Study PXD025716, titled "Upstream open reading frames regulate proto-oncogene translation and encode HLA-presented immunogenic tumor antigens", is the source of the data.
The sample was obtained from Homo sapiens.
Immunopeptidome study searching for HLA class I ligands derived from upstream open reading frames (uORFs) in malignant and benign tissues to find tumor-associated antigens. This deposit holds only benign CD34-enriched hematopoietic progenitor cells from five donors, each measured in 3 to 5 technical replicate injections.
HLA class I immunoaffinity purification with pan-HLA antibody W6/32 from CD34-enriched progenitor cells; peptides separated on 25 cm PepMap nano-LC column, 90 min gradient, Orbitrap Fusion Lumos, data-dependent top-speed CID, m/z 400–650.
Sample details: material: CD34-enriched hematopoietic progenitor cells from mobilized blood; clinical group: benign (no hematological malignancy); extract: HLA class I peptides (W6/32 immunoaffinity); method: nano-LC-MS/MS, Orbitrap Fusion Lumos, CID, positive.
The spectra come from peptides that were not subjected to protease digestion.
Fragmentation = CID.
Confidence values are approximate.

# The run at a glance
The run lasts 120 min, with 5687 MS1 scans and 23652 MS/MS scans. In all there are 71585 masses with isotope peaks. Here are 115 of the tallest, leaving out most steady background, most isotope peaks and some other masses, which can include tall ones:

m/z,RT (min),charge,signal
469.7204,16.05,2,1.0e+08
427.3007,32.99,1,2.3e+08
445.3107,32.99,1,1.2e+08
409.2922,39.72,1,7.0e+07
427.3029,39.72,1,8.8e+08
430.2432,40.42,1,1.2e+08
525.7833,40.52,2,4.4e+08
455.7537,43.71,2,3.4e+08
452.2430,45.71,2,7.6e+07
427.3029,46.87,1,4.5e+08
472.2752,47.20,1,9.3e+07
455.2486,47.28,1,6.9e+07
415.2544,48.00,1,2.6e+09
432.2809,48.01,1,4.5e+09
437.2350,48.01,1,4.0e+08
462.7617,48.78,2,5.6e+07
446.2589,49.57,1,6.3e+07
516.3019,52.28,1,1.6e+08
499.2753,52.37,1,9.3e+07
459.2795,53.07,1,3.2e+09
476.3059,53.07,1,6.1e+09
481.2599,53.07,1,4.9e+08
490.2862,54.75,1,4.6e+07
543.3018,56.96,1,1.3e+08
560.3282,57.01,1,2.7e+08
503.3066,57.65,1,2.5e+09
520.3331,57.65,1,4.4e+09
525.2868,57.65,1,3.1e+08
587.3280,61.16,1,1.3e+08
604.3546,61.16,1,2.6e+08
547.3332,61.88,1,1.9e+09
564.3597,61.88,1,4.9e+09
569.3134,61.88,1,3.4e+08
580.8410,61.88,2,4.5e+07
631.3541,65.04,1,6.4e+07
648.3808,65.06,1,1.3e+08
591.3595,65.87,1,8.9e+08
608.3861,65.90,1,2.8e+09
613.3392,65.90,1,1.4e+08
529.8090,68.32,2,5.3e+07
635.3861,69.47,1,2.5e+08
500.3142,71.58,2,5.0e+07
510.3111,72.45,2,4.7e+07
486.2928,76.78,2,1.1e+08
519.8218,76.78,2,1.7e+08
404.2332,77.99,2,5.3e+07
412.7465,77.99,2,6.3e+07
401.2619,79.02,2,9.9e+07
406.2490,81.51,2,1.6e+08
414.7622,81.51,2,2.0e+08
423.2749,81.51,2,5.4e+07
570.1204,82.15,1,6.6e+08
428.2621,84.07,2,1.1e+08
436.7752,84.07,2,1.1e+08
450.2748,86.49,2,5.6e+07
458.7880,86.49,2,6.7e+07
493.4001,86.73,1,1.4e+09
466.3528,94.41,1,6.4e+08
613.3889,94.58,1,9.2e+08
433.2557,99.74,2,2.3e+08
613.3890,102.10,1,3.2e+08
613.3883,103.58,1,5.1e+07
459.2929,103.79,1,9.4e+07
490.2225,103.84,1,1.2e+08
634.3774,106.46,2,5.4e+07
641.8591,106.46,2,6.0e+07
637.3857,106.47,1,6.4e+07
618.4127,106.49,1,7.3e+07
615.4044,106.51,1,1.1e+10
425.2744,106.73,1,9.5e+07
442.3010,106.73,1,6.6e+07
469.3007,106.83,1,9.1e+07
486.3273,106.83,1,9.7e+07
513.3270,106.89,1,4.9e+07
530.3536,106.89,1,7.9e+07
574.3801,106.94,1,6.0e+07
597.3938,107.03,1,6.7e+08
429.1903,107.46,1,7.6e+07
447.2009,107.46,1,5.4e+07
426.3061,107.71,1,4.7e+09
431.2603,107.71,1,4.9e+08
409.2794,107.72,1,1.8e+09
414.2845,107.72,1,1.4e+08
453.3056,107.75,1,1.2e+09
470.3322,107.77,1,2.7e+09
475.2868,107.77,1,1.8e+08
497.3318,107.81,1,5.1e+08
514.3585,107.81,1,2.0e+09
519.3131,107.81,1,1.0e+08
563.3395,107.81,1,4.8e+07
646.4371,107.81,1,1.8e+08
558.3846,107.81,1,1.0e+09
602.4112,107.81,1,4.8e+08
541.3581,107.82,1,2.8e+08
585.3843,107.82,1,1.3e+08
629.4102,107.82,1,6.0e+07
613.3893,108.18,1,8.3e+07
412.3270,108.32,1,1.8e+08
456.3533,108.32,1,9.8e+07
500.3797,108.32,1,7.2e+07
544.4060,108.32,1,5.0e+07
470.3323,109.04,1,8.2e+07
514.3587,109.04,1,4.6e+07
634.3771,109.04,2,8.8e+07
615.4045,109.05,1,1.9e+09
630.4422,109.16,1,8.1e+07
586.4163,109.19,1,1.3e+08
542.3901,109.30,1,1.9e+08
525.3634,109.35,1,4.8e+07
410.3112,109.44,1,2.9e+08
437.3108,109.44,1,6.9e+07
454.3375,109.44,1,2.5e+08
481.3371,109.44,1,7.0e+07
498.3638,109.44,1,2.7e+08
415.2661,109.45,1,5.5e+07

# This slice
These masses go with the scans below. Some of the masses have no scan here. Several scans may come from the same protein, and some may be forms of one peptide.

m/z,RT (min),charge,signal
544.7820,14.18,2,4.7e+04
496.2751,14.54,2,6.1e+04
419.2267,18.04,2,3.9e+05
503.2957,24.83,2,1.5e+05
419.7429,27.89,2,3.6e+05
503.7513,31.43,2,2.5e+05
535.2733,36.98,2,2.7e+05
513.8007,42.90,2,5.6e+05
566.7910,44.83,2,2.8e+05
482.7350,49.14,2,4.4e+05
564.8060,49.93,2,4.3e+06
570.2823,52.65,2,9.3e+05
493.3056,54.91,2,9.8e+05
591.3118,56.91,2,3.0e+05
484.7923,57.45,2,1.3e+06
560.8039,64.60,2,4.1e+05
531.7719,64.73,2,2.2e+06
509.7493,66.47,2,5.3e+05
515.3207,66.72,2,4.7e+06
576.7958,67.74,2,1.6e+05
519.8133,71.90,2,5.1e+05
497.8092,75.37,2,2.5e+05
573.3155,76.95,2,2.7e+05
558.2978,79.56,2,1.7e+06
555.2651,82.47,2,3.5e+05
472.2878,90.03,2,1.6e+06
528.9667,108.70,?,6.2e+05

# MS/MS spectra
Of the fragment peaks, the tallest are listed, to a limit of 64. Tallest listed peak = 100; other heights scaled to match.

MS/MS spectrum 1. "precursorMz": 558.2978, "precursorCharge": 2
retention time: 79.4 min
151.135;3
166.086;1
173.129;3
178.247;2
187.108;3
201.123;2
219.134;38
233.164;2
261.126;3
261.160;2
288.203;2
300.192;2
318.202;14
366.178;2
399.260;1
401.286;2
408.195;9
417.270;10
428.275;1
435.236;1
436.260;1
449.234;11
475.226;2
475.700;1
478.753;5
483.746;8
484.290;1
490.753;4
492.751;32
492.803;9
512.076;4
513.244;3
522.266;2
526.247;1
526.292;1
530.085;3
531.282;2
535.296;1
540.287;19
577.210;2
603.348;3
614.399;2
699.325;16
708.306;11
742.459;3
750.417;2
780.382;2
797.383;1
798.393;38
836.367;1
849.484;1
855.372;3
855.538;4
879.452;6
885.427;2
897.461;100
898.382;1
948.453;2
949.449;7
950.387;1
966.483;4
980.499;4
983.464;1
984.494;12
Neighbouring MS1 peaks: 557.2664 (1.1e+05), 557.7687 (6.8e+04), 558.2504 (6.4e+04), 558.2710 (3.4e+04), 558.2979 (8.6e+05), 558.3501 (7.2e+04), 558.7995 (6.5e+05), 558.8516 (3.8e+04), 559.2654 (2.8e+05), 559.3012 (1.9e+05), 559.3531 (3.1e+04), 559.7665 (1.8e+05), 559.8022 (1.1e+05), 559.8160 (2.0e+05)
Best candidate: EHVFWVVSL
Probability: 99%
From: E3 ubiquitin-protein ligase MARCHF6 (MARCHF6, O60337)
Explained peaks:
187.108	internal VS
201.123	y2-H2O
219.134	y2
300.192	y3-H2O
318.202	y3
366.178	b3
399.260	y4-H2O
417.270	y4
449.234	b7 2+
483.746	b8-H2O 2+
492.751	b8 2+
513.244	b4
603.348	y5
699.325	b5
750.417	y6
780.382	b6-H2O
798.393	b6
849.484	y7
879.452	b7-H2O
897.461	b7
966.483	b8-H2O
984.494	b8
Looks chimeric with: FLIQNVLRL (2+, m/z 558.35): b2 261.160, y2 288.203, y3 401.286, y5 614.399, y6 742.459, y7 855.538

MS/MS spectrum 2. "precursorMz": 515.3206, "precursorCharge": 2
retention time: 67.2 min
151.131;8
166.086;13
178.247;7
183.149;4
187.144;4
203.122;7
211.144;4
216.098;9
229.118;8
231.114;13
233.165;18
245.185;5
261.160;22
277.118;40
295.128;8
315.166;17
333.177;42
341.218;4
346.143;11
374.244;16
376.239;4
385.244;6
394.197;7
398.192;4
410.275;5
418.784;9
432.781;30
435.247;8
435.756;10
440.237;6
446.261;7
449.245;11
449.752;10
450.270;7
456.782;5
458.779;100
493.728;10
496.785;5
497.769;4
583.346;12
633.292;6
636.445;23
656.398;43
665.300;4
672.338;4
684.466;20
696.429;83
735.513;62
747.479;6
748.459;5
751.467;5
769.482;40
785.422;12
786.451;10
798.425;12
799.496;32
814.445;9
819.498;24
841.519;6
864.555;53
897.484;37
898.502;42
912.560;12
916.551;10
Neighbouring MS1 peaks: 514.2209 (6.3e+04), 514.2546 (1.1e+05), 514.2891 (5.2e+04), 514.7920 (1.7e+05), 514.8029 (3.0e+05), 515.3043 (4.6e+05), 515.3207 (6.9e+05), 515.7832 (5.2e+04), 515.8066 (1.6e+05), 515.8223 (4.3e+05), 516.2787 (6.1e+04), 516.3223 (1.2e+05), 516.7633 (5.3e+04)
Best candidate: LPAKILVEF
Probability: 99%
From: Outer kinetochore KNL1 complex subunit ZWINT (ZWINT, O95229)
Explained peaks:
166.086	y1
183.149	a2
211.144	b2
277.118	y2-H2O
295.128	y2
394.197	y3
410.275	b4
432.781	b8 2+
450.270	y8-NH3 2+
458.779	y8 2+
636.445	b6
735.513	b7
748.459	y6
819.498	y7
864.555	b8
916.551	y8
Looks chimeric with: VMDPTKILI (2+, m/z 515.30): b2 231.114, y2 245.185, b3 346.143, b6 672.338, y6 684.466, b7 785.422, y7 799.496, b8 898.502

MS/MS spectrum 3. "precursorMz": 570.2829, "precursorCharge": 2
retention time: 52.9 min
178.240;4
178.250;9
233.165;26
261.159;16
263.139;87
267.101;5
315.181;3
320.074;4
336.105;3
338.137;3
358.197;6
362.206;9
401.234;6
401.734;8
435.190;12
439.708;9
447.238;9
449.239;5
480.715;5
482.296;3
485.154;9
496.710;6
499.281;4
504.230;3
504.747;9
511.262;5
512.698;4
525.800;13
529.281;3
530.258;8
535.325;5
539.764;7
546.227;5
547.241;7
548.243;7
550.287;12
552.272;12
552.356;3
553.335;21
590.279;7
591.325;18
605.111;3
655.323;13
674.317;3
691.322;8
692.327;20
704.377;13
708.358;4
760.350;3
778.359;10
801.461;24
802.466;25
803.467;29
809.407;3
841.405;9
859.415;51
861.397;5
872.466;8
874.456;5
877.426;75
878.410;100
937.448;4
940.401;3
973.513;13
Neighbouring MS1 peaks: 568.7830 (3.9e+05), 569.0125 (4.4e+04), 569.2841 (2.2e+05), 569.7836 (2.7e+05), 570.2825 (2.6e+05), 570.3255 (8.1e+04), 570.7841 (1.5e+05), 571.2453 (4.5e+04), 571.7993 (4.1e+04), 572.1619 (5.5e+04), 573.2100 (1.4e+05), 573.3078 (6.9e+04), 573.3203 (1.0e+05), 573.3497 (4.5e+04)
Best candidate: SAATTSATSVPF
Probability: 99%
From: Muscleblind-like protein 1 (MBNL1, Q9NR56)
Explained peaks:
263.139	y2
362.206	y3
449.239	y4
550.287	y5
590.279	b7
691.322	b8
708.358	y7
760.350	b9-H2O
778.359	b9
809.407	y8
859.415	b10-H2O
877.426	b10

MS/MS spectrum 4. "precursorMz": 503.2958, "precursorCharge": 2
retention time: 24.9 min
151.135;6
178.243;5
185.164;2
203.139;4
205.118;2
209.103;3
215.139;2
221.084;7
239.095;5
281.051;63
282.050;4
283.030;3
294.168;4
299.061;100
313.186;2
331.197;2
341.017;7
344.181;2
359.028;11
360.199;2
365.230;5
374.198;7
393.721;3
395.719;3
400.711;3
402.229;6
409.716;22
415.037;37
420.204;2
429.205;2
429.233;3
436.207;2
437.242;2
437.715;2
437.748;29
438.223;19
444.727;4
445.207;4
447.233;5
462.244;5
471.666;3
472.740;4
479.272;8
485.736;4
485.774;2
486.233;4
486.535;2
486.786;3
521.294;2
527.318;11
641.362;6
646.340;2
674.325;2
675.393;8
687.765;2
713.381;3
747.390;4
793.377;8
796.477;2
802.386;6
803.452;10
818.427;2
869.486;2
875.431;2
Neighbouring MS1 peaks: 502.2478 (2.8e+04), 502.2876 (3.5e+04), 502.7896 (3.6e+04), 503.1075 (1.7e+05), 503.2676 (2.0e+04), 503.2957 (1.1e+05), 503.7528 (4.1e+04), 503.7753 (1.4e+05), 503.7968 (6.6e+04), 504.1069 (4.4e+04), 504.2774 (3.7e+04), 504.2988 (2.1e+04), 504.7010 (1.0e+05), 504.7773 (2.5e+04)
Best candidate: KHVNPVQAL
Probability: 99%
From: Catenin alpha-1 (CTNNA1, P35221)
Explained peaks:
203.139	y2
313.186	y3-H2O
331.197	y3
365.230	b3
402.229	b7 2+
429.233	b8-NH3 2+
437.748	b8 2+
462.244	b4-NH3
479.272	b4
527.318	y5
641.362	y6
675.393	b6
803.452	b7
Looks chimeric with: HRLGGPEAGL (2+, m/z 503.78): b2 294.168, b5 521.294, y8 713.381, b7 747.390, b8 818.427, y9 869.486

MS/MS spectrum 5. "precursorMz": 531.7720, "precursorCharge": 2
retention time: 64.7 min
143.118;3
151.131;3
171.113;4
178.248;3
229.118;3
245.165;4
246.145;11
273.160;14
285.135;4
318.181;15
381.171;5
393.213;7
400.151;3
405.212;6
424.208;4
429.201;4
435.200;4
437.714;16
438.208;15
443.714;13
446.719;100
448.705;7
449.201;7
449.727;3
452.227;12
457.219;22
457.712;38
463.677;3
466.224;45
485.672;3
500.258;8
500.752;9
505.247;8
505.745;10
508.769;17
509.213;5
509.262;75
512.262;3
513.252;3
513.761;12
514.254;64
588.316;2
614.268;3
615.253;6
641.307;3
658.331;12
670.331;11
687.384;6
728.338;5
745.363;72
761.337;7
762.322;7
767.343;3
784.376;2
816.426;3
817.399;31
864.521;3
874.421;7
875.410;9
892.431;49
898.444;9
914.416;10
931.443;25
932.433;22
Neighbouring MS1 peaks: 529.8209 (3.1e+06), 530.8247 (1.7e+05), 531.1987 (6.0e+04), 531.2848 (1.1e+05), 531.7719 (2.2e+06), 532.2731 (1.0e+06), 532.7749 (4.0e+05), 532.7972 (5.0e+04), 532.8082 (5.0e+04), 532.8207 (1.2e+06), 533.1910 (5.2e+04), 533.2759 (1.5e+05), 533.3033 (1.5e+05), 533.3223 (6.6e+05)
Best candidate: GLFSQHFNL
Probability: 99%
From: DNA (cytosine-5)-methyltransferase 3B (DNMT3B, Q9UBC3)
Explained peaks:
143.118	a2
171.113	b2
229.118	y2-NH3
246.145	y2
285.135	internal HF
318.181	b3
393.213	y3
405.212	b4
437.714	y7-H2O 2+
438.208	y7-NH3 2+
446.719	y7 2+
457.219	b8-H2O 2+
457.712	b8-NH3 2+
466.224	b8 2+
512.262	y4-H2O
641.307	y5-NH3
658.331	y5
670.331	b6
728.338	y6-NH3
745.363	y6
817.399	b7
874.421	y7-H2O
875.410	y7-NH3
892.431	y7
914.416	b8-NH3
931.443	b8

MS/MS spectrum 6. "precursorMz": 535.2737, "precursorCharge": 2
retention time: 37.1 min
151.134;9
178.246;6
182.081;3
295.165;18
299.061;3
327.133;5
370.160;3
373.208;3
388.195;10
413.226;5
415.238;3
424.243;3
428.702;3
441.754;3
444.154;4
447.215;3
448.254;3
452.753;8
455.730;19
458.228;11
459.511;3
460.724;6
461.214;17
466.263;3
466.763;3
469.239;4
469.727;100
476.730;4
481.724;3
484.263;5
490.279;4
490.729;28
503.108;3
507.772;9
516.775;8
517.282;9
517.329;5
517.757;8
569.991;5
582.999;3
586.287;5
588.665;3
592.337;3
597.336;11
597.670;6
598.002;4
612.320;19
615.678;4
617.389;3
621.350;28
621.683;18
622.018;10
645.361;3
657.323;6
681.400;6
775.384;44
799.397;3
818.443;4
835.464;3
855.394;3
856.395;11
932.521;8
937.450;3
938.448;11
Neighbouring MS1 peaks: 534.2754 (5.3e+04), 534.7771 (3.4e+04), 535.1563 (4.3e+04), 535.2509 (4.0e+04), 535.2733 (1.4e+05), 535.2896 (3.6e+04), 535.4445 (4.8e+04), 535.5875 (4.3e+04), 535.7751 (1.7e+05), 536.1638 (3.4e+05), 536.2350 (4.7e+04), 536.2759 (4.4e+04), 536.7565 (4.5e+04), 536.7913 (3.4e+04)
Best candidate: NRAAAQYYL
Probability: 99%
From: Tetratricopeptide repeat protein 4 (TTC4, O95801)
Explained peaks:
295.165	y2
327.133	internal YY
388.195	b7 2+
413.226	b4
458.228	y3
460.724	b8-H2O 2+
461.214	b8-NH3 2+
469.727	b8 2+
484.263	b5
586.287	y4
612.320	b6
657.323	y5
775.384	b7
799.397	y7
938.448	b8

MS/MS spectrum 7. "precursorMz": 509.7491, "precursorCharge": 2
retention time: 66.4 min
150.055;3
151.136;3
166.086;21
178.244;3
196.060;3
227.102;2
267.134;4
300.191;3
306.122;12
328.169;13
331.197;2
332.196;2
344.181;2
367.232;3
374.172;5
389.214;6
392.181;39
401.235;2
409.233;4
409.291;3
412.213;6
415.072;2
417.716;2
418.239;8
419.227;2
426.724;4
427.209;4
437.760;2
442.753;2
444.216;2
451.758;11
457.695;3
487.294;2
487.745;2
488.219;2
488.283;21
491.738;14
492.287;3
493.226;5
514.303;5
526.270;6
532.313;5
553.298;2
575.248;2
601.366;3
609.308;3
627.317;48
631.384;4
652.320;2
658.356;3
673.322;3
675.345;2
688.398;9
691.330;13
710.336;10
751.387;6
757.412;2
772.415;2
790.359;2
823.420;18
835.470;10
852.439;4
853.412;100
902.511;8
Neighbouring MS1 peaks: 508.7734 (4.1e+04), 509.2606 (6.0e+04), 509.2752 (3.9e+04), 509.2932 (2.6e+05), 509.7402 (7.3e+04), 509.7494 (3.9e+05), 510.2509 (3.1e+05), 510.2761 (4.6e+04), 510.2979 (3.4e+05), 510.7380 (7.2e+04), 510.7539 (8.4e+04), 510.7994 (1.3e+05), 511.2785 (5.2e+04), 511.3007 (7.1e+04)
Best candidate: MPVPTTPEF
Probability: 99%
From: Mediator of DNA damage checkpoint protein 1 (MDC1, Q14676)
Explained peaks:
166.086	y1
227.102	internal PE
328.169	b3
374.172	y3-H2O
392.181	y3
493.226	y4
526.270	b5
609.308	b6-H2O
627.317	b6
673.322	y6-H2O
691.330	y6
853.412	b8
Looks chimeric with: ALFSLVDRV (2+, m/z 510.30): b3 332.196, y3 389.214, b4 419.227, y4 488.283, b5 532.313, y5 601.366, b6 631.384, y6 688.398, y7 835.470, b8 902.511

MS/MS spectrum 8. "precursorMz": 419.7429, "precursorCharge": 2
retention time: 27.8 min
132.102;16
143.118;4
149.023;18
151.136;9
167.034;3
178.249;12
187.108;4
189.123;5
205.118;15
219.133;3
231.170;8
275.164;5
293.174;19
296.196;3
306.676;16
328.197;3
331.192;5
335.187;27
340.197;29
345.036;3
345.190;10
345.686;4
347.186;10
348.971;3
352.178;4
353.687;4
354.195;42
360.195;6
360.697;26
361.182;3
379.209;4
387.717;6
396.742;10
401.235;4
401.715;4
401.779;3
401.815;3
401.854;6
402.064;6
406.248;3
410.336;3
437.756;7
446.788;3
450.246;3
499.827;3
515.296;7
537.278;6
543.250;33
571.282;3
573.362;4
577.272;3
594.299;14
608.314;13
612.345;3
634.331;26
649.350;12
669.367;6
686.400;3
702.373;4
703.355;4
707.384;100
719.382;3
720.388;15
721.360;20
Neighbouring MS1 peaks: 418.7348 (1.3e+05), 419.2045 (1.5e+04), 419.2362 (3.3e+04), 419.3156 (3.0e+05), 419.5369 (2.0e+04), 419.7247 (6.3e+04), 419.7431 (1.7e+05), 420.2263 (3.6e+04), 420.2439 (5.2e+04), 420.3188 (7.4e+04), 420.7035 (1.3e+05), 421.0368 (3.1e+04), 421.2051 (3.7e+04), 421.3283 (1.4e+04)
Best candidate: SLGAHAAVI
Probability: 55%
Other contenders: LQHASAVL - 25%; something unlisted - 20%
More than one peptide fits the precursor and some of the fragments.
From: Diacylglycerol kinase iota (DGKI, O75912), if the peptide is right
Explained peaks (top candidate):
132.102	y1
231.170	y2
345.190	b8-H2O 2+
354.195	b8 2+
379.209	internal LGAH
537.278	b6
608.314	b7
707.384	b8

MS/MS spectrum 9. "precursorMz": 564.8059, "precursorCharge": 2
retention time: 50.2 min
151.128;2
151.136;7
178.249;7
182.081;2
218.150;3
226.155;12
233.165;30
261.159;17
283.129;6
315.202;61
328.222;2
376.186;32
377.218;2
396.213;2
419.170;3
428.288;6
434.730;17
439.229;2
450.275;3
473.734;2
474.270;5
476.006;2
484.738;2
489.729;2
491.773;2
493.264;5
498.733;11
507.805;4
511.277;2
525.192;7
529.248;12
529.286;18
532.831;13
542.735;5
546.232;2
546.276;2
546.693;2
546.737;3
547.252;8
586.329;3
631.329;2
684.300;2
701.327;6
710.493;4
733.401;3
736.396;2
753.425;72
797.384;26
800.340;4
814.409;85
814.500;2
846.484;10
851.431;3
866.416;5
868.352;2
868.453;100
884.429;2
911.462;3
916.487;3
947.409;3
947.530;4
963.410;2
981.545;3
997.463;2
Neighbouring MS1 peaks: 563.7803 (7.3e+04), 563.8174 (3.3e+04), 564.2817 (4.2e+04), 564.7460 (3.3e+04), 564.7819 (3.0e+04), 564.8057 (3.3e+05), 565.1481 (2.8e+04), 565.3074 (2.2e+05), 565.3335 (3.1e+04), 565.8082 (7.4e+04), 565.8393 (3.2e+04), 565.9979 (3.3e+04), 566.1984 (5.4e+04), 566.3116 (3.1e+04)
Best candidate: FLDPNNIPKA
Probability: 99%
From: Dolichyl pyrophosphate Glc1Man9GlcNAc2 alpha-1,3-glucosyltransferase (ALG8, Q9BVK2)
Explained peaks:
218.150	y2
226.155	internal PK
233.165	a2
261.159	b2
315.202	y3
376.186	b3
377.218	y7 2+
428.288	y4
434.730	y8 2+
439.229	internal PNNI
511.277	b9-H2O 2+
684.300	b6-NH3
701.327	b6
736.396	y7-NH3
753.425	y7
797.384	b7-NH3
814.409	b7
851.431	y8-NH3
868.453	y8
911.462	b8
981.545	y9

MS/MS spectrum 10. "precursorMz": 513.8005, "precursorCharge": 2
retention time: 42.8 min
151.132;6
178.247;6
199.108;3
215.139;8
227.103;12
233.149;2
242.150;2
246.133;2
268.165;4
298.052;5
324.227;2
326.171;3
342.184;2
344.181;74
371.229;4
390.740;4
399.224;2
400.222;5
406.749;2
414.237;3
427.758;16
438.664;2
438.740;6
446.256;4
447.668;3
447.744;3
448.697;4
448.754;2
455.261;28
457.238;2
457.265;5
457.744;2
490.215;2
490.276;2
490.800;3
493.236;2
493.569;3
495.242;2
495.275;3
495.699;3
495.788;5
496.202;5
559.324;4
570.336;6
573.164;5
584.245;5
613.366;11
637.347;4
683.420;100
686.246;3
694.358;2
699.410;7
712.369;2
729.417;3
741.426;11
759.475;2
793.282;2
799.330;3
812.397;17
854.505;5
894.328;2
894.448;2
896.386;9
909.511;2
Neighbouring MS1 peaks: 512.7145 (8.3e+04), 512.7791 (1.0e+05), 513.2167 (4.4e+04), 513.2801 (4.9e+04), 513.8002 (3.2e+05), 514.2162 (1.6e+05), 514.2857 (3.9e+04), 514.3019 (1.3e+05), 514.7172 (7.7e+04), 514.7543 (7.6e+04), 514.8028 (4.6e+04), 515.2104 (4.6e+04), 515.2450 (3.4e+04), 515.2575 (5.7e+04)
Best candidate: ATIQRIPEV
Probability: 99%
From: Beta-1,3-galactosyl-O-glycosyl-glycoprotein beta-1,6-N-acetylglucosaminyltransferase (GCNT1, Q02742)
Explained peaks:
199.108	internal PE-CO
215.139	internal TI
227.103	internal PE
242.150	internal IQ
268.165	b3-H2O
326.171	y3-H2O
344.181	y3
390.740	b7 2+
414.237	b4
427.758	y7 2+
446.256	b8-H2O 2+
455.261	b8 2+
457.265	y4
570.336	b5
613.366	y5
683.420	b6
741.426	y6
854.505	y7
909.511	b8

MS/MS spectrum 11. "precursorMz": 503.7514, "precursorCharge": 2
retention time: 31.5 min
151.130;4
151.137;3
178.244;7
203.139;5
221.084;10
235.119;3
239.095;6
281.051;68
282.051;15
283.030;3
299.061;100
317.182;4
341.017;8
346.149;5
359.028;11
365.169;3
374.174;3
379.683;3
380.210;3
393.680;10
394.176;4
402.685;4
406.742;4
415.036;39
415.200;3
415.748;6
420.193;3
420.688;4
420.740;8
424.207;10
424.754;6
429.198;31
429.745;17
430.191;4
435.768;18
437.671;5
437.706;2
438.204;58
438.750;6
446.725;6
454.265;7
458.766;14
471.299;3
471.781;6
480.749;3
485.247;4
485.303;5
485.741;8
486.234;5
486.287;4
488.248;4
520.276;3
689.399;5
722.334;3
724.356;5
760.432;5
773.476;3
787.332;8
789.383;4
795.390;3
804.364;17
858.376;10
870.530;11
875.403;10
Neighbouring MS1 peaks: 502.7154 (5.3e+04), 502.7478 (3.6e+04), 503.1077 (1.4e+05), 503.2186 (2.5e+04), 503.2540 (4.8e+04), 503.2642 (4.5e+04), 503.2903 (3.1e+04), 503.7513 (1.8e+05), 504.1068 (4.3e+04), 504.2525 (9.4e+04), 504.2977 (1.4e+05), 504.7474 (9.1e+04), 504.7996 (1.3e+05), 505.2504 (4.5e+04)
Best candidate: QRSDGPYAL
Probability: 99%
From: ATP-dependent DNA helicase DDX31 (DDX31, Q9H8H2)
Explained peaks:
203.139	y2
393.680	b7-H2O 2+
394.176	b7-NH3 2+
402.685	b7 2+
429.198	b8-H2O 2+
438.204	b8 2+
520.276	y5
722.334	y7
787.332	b7-NH3
804.364	b7
858.376	b8-NH3
875.403	b8

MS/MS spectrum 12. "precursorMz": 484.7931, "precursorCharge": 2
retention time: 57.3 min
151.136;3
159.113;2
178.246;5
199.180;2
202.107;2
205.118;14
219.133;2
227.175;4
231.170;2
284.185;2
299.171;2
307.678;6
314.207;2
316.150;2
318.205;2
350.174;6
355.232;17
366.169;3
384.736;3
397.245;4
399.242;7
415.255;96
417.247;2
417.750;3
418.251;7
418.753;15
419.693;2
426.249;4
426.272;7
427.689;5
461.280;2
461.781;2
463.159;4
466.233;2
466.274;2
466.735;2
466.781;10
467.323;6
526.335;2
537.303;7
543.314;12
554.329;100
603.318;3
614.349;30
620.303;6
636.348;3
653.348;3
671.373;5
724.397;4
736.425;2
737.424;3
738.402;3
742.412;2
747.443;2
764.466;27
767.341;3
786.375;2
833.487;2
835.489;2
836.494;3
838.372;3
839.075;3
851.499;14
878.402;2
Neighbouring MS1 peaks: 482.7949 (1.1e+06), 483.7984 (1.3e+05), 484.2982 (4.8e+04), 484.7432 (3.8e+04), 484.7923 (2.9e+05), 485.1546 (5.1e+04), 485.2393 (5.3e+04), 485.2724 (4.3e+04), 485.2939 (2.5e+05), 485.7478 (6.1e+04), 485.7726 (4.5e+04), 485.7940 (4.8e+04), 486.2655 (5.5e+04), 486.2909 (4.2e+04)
Best candidate: ILAQQPLSV
Probability: 99%
From: Uncharacterized protein C15orf39 (C15orf39, Q6ZRI6)
Explained peaks:
199.180	a2
205.118	y2
227.175	b2
318.205	y3
397.245	y4-H2O
415.255	y4
426.272	b4
526.335	a5
537.303	b5-NH3
543.314	y5
554.329	b5
671.373	y6
724.397	y7-H2O
742.412	y7
747.443	b7-NH3
764.466	b7
833.487	b8-H2O
851.499	b8

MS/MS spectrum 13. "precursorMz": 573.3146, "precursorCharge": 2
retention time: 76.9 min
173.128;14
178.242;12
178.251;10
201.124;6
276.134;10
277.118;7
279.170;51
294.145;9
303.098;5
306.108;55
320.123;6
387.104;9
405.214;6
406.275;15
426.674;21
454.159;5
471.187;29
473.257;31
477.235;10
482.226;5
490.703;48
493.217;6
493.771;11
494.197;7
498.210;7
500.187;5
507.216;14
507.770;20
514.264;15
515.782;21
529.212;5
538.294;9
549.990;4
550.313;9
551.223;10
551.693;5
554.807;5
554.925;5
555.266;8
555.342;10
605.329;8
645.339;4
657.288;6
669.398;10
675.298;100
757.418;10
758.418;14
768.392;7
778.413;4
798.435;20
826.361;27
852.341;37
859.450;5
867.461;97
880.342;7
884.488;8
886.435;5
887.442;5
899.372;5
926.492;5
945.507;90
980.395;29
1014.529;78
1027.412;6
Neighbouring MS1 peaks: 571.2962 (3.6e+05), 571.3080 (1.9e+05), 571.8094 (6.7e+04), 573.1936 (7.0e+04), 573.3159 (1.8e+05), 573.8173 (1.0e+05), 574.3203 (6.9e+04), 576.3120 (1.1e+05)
Best candidate: SLFEKYVFI
Probability: 99%
From: TPR and ankyrin repeat-containing protein 1 (TRANK1, O15050)
Explained peaks:
173.128	a2
201.124	b2
279.170	y2
405.214	internal FEK
473.257	y7 2+
477.235	b4
507.770	b8 2+
605.329	b5
669.398	y5
768.392	b6
798.435	y6
867.461	b7
945.507	y7
1014.529	b8

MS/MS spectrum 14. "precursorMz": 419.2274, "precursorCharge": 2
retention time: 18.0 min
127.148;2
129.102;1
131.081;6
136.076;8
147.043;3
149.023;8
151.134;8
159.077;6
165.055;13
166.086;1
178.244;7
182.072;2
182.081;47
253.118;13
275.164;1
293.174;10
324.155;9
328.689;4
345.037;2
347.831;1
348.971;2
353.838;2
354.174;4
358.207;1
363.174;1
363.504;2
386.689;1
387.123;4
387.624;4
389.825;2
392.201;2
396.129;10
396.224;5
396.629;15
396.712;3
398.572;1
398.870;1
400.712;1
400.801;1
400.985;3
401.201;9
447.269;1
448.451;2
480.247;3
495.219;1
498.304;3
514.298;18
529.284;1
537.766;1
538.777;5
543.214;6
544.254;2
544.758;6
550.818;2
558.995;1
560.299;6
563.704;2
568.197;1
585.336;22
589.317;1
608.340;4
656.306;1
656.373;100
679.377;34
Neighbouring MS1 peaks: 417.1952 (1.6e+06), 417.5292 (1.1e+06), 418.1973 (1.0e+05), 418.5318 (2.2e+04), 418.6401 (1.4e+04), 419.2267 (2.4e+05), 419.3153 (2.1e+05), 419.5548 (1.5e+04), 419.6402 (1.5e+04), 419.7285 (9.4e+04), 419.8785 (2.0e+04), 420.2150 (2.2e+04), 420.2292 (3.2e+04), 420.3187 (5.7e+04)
Best candidate: SAAKGVAAY
Probability: 99%
From: DNA polymerase delta catalytic subunit (POLD1, P28340)
Explained peaks:
131.081	a2
136.076	Y immonium
159.077	b2
182.081	y1
253.118	y2
293.174	b7 2+
324.155	y3
328.689	b8 2+
358.207	b4
480.247	y5
514.298	b6
585.336	b7
608.340	y6
656.373	b8
679.377	y7

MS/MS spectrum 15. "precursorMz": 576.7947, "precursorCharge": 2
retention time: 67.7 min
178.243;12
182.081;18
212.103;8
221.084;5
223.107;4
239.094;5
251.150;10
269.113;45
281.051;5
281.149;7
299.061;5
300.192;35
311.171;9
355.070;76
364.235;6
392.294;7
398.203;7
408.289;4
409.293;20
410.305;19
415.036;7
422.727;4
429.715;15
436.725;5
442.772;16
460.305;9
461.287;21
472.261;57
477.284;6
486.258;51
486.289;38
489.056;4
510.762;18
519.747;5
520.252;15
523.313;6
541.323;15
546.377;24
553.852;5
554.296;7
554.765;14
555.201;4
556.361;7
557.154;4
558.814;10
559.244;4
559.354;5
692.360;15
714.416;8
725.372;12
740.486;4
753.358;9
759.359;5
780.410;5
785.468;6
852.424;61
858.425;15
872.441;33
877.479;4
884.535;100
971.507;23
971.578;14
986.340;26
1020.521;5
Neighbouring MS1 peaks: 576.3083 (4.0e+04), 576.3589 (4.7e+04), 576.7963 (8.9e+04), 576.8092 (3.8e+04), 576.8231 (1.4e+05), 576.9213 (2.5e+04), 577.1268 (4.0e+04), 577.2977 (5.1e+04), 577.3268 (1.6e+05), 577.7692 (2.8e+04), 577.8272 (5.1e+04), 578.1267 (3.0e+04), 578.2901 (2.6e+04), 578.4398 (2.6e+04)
Best candidate: LPDRGWFVY
Probability: 99%
From: Insulin-degrading enzyme (IDE, P14735)
Explained peaks:
182.081	y1
281.149	y2
436.725	b7 2+
486.258	b8 2+
520.252	y8 2+
725.372	b6
872.441	b7
971.507	b8
Looks chimeric with: HLPLLPNVSY (2+, m/z 576.82): b2 251.150, y2 269.113, b4 461.287, y6 692.360, b7 785.468, b8 884.535

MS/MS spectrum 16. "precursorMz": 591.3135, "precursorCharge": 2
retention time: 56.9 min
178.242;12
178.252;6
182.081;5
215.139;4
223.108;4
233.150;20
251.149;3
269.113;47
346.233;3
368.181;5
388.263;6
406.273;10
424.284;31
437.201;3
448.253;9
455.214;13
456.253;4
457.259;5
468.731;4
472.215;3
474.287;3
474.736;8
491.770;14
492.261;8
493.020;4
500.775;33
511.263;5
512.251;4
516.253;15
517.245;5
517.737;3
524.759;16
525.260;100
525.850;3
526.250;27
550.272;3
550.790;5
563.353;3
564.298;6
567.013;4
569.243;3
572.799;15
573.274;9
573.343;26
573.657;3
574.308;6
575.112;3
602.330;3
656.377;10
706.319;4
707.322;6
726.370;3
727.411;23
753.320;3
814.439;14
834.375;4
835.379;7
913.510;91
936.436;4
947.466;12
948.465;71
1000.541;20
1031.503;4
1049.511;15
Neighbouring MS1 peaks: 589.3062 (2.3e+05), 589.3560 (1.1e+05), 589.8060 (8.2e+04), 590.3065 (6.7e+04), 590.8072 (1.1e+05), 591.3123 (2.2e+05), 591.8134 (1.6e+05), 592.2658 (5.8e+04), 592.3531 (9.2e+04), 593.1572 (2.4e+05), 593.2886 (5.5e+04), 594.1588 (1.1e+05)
Best candidate: DAIRSLASVSY
Probability: 99%
From: ATP-dependent RNA helicase DDX50 (DDX50, Q9BQ39)
Explained peaks:
182.081	y1
269.113	y2
368.181	y3
437.201	y4-H2O
448.253	b9-H2O 2+
455.214	y4
456.253	b4
457.259	b9 2+
491.770	b10-H2O 2+
492.261	b10-NH3 2+
500.775	b10 2+
526.250	y5
656.377	b6
726.370	y7
727.411	b7
814.439	b8
913.510	b9
1000.541	b10
Looks chimeric with: IHYYEQITL (2+, m/z 590.31): y2 233.150, b2 251.149, y3 346.233, b5 706.319, b6 834.375, b7 947.466

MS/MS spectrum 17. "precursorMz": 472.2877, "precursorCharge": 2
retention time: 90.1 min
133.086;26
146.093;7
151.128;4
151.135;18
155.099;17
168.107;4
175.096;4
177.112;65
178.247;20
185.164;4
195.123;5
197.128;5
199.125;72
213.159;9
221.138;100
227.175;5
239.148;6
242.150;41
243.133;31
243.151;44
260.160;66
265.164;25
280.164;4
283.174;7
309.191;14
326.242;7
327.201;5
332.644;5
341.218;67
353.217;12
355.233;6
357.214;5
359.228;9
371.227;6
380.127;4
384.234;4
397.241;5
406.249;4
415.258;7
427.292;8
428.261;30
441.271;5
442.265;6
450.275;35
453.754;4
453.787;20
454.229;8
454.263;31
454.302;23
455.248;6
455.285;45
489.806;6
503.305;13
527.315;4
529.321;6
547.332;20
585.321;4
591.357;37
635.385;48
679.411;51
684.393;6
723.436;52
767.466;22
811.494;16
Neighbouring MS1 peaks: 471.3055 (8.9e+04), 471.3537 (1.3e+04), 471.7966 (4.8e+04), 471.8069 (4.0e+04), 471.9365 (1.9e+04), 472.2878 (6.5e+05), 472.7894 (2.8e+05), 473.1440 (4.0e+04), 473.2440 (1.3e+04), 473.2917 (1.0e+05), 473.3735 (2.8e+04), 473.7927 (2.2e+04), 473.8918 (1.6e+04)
Best candidate: no confident match

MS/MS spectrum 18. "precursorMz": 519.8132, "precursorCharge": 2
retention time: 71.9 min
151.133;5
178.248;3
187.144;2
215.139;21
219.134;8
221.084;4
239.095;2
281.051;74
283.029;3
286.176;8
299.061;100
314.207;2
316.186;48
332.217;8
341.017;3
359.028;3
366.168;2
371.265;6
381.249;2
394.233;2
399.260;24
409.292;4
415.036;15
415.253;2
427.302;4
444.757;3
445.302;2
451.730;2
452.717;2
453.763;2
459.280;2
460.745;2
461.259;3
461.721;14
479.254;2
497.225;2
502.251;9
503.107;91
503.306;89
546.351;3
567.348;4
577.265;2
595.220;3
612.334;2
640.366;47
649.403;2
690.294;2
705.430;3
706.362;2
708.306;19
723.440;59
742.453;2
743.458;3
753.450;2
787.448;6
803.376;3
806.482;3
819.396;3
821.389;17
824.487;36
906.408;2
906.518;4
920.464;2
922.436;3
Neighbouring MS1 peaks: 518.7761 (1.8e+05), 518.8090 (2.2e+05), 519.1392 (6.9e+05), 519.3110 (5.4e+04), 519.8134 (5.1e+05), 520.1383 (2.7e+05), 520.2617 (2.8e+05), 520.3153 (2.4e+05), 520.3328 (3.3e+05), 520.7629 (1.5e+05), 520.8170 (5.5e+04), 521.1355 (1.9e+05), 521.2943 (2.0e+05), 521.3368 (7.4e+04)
Best candidate: TLALPAGVTPV
Probability: 99%
From: Transcription initiation factor IIA subunit 1 (GTF2A1, P52655)
Explained peaks:
187.144	a2
215.139	b2
286.176	b3
316.186	y3
371.265	a4
381.249	b4-H2O
399.260	b4
415.253	y4
567.348	b6
640.366	y7
705.430	b8-H2O
723.440	b8
753.450	y8
806.482	b9-H2O
824.487	b9
Looks chimeric with: SM[+15.9949]MQTLLTV (2+, m/z 520.26): y2 219.134, y3 332.217, y4 445.302, y5 546.351, b5 595.220, b6 708.306, b7 821.389, b8 922.436

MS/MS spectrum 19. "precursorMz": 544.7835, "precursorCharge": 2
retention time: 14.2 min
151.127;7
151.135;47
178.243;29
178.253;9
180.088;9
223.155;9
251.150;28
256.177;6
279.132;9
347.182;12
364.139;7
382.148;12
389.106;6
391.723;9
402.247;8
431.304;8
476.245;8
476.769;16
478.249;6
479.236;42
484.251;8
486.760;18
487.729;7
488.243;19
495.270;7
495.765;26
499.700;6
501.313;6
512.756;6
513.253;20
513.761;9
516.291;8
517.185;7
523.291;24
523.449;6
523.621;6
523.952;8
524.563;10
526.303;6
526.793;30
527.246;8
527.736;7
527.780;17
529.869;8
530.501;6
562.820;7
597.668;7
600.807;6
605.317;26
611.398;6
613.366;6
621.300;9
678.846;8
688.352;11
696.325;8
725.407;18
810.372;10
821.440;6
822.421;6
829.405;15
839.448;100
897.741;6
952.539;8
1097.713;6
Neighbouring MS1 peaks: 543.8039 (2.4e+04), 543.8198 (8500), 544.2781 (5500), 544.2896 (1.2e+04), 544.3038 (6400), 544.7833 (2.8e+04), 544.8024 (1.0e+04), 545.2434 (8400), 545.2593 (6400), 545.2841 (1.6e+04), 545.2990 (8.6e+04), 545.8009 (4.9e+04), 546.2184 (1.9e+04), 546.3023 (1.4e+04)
Best candidate: VRHPDSHQL
Probability: 90%
From: Ras GTPase-activating protein-binding protein 1 (G3BP1, Q13283)
Explained peaks:
256.177	b2
479.236	b8 2+
484.251	y4
605.317	b5
696.325	y6
829.405	b7
Looks chimeric with: HLNSHVRQV (2+, m/z 545.30): b2 251.150, y3 402.247, y4 501.313, b6 688.352, y6 725.407, y7 839.448

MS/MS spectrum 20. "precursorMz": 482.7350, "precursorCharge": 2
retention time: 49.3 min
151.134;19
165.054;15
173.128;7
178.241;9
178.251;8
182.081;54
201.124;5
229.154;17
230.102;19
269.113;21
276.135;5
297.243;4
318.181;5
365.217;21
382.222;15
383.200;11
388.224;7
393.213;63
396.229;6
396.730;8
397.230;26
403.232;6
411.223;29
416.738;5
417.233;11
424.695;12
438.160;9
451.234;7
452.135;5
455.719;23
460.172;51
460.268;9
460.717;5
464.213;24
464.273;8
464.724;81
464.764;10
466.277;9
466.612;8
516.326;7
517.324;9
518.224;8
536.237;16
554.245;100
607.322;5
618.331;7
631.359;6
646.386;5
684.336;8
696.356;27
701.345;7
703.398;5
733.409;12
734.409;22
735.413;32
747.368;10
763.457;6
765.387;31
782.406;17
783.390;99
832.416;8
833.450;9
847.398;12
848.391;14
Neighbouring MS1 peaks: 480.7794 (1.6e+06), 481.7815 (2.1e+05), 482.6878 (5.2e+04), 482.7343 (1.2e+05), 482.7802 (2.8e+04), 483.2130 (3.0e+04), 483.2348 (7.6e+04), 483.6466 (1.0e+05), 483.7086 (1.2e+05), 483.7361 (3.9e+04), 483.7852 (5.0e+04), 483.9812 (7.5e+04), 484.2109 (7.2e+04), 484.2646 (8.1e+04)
Best candidate: EPALPSTSY
Probability: 90%
From: Negative elongation factor A (NELFA, Q9H3P2)
Explained peaks:
182.081	y1
269.113	y2
393.213	b4-H2O
411.223	b4
536.237	y5-H2O
554.245	y5
696.356	b7
783.390	b8

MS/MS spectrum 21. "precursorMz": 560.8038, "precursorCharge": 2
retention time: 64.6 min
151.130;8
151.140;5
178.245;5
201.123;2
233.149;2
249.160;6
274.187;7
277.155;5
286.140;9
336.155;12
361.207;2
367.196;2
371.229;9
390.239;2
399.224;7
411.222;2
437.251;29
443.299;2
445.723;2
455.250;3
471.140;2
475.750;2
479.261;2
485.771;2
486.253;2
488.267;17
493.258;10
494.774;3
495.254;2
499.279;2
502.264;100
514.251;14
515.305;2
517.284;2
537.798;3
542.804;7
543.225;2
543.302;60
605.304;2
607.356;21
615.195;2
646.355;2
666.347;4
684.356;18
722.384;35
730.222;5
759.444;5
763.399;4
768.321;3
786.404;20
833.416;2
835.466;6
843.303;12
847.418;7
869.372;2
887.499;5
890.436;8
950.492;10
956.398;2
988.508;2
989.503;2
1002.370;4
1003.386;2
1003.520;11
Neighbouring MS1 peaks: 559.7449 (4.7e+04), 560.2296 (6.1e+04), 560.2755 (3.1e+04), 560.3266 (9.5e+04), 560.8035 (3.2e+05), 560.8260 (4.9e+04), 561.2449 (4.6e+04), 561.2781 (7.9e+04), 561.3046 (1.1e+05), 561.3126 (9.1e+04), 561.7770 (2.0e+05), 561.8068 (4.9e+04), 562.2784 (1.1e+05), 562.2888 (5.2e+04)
Best candidate: GLDIDGIYRV
Probability: 99%
From: Rho GTPase-activating protein 12 (ARHGAP12, Q8IWW6)
Explained peaks:
249.160	internal IY-CO
274.187	y2
277.155	internal IY
286.140	b3
371.229	a4
399.224	b4
437.251	y3
475.750	y8 2+
486.253	a5
493.258	b9-H2O 2+
502.264	b9 2+
514.251	b5
607.356	y5
666.347	b7-H2O
684.356	b7
722.384	y6
835.466	y7
847.418	b8
950.492	y8
1003.520	b9

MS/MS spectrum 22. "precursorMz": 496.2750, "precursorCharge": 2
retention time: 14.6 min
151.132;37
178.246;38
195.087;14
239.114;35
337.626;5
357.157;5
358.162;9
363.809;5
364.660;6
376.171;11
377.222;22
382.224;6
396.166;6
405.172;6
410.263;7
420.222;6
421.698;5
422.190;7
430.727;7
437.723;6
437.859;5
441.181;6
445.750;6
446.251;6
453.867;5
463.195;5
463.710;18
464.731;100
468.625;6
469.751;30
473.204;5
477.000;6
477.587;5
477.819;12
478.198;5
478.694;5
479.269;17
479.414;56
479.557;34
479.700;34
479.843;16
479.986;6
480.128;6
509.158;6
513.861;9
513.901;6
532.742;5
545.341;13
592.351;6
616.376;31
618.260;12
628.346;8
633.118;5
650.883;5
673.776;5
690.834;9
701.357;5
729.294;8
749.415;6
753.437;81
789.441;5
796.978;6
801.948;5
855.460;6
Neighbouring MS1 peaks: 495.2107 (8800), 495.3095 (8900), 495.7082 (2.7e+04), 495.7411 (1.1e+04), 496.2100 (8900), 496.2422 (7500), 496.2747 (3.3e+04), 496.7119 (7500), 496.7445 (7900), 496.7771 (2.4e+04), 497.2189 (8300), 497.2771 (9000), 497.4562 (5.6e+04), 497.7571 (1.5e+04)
Best candidate: THHAARVSL
Probability: 95%
From: Histone-lysine N-methyltransferase KMT5C (KMT5C, Q86Y97)
Explained peaks:
239.114	b2
358.162	b3-H2O
376.171	b3
377.222	y7 2+
430.727	b8 2+
445.750	y8 2+
446.251	y8 2+ isotope
545.341	y5
616.376	y6
753.437	y7

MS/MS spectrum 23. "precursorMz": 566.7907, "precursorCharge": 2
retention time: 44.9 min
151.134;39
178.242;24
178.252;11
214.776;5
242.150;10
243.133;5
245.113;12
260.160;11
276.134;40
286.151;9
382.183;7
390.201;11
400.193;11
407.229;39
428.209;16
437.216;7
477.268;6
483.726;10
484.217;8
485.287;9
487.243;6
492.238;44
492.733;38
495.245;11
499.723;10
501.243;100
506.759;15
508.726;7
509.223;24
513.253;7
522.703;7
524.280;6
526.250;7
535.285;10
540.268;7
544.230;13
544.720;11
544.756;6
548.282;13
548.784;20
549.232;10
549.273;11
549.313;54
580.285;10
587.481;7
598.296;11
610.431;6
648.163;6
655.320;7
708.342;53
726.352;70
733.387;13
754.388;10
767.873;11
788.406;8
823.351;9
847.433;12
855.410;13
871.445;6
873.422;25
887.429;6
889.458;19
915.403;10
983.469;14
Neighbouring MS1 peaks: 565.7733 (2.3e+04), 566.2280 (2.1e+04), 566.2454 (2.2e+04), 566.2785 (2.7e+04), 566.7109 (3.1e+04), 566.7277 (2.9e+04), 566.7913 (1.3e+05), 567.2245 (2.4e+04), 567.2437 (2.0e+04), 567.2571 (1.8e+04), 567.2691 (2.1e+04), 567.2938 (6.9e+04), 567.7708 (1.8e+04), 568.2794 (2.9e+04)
Best candidate: ERNPTQFQL
Probability: 99%
From: PHD finger protein 12 (PHF12, Q96QT6)
Explained peaks:
242.150	y2-H2O
243.133	y2-NH3
260.160	y2
276.134	internal QF
286.151	b2
382.183	b3-H2O
390.201	y3-NH3
400.193	b3
407.229	y3
428.209	b7-H2O 2+
437.216	b7 2+
492.238	b8-H2O 2+
492.733	b8-NH3 2+
501.243	b8 2+
535.285	y4
580.285	b5-H2O
598.296	b5
708.342	b6-H2O
726.352	b6
733.387	y6
847.433	y7
855.410	b7-H2O
873.422	b7
983.469	b8-H2O

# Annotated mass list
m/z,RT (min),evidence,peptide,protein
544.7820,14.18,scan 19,VRHPDSHQL,G3BP1
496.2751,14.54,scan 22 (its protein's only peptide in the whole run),THHAARVSL,KMT5C (rests on one peptide)
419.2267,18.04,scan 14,SAAKGVAAY,POLD1
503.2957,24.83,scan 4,KHVNPVQAL,CTNNA1
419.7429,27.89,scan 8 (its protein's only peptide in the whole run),SLGAHAAVI (uncertain),"DGKI, if the peptide is right (rests on one peptide)"
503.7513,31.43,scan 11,QRSDGPYAL,DDX31
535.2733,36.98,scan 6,NRAAAQYYL,TTC4
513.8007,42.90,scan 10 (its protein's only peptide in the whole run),ATIQRIPEV,GCNT1 (rests on one peptide)
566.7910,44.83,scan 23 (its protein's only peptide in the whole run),ERNPTQFQL,PHF12 (rests on one peptide)
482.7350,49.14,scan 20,EPALPSTSY,NELFA
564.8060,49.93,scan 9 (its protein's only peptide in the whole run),FLDPNNIPKA,ALG8 (rests on one peptide)
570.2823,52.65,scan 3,SAATTSATSVPF,MBNL1
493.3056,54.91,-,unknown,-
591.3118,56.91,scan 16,DAIRSLASVSY,DDX50
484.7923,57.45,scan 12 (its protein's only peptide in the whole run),ILAQQPLSV,C15orf39 (rests on one peptide)
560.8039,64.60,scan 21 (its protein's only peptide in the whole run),GLDIDGIYRV,ARHGAP12 (rests on one peptide)
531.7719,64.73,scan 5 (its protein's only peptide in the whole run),GLFSQHFNL,DNMT3B (rests on one peptide)
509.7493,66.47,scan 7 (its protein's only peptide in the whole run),MPVPTTPEF,MDC1 (rests on one peptide)
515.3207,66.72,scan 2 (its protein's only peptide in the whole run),LPAKILVEF,ZWINT (rests on one peptide)
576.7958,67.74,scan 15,LPDRGWFVY,IDE
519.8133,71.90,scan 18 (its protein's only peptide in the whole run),TLALPAGVTPV,GTF2A1 (rests on one peptide)
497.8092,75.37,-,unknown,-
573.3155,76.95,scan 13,SLFEKYVFI,TRANK1
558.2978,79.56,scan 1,EHVFWVVSL,MARCHF6
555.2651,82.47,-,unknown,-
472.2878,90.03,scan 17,unknown,-
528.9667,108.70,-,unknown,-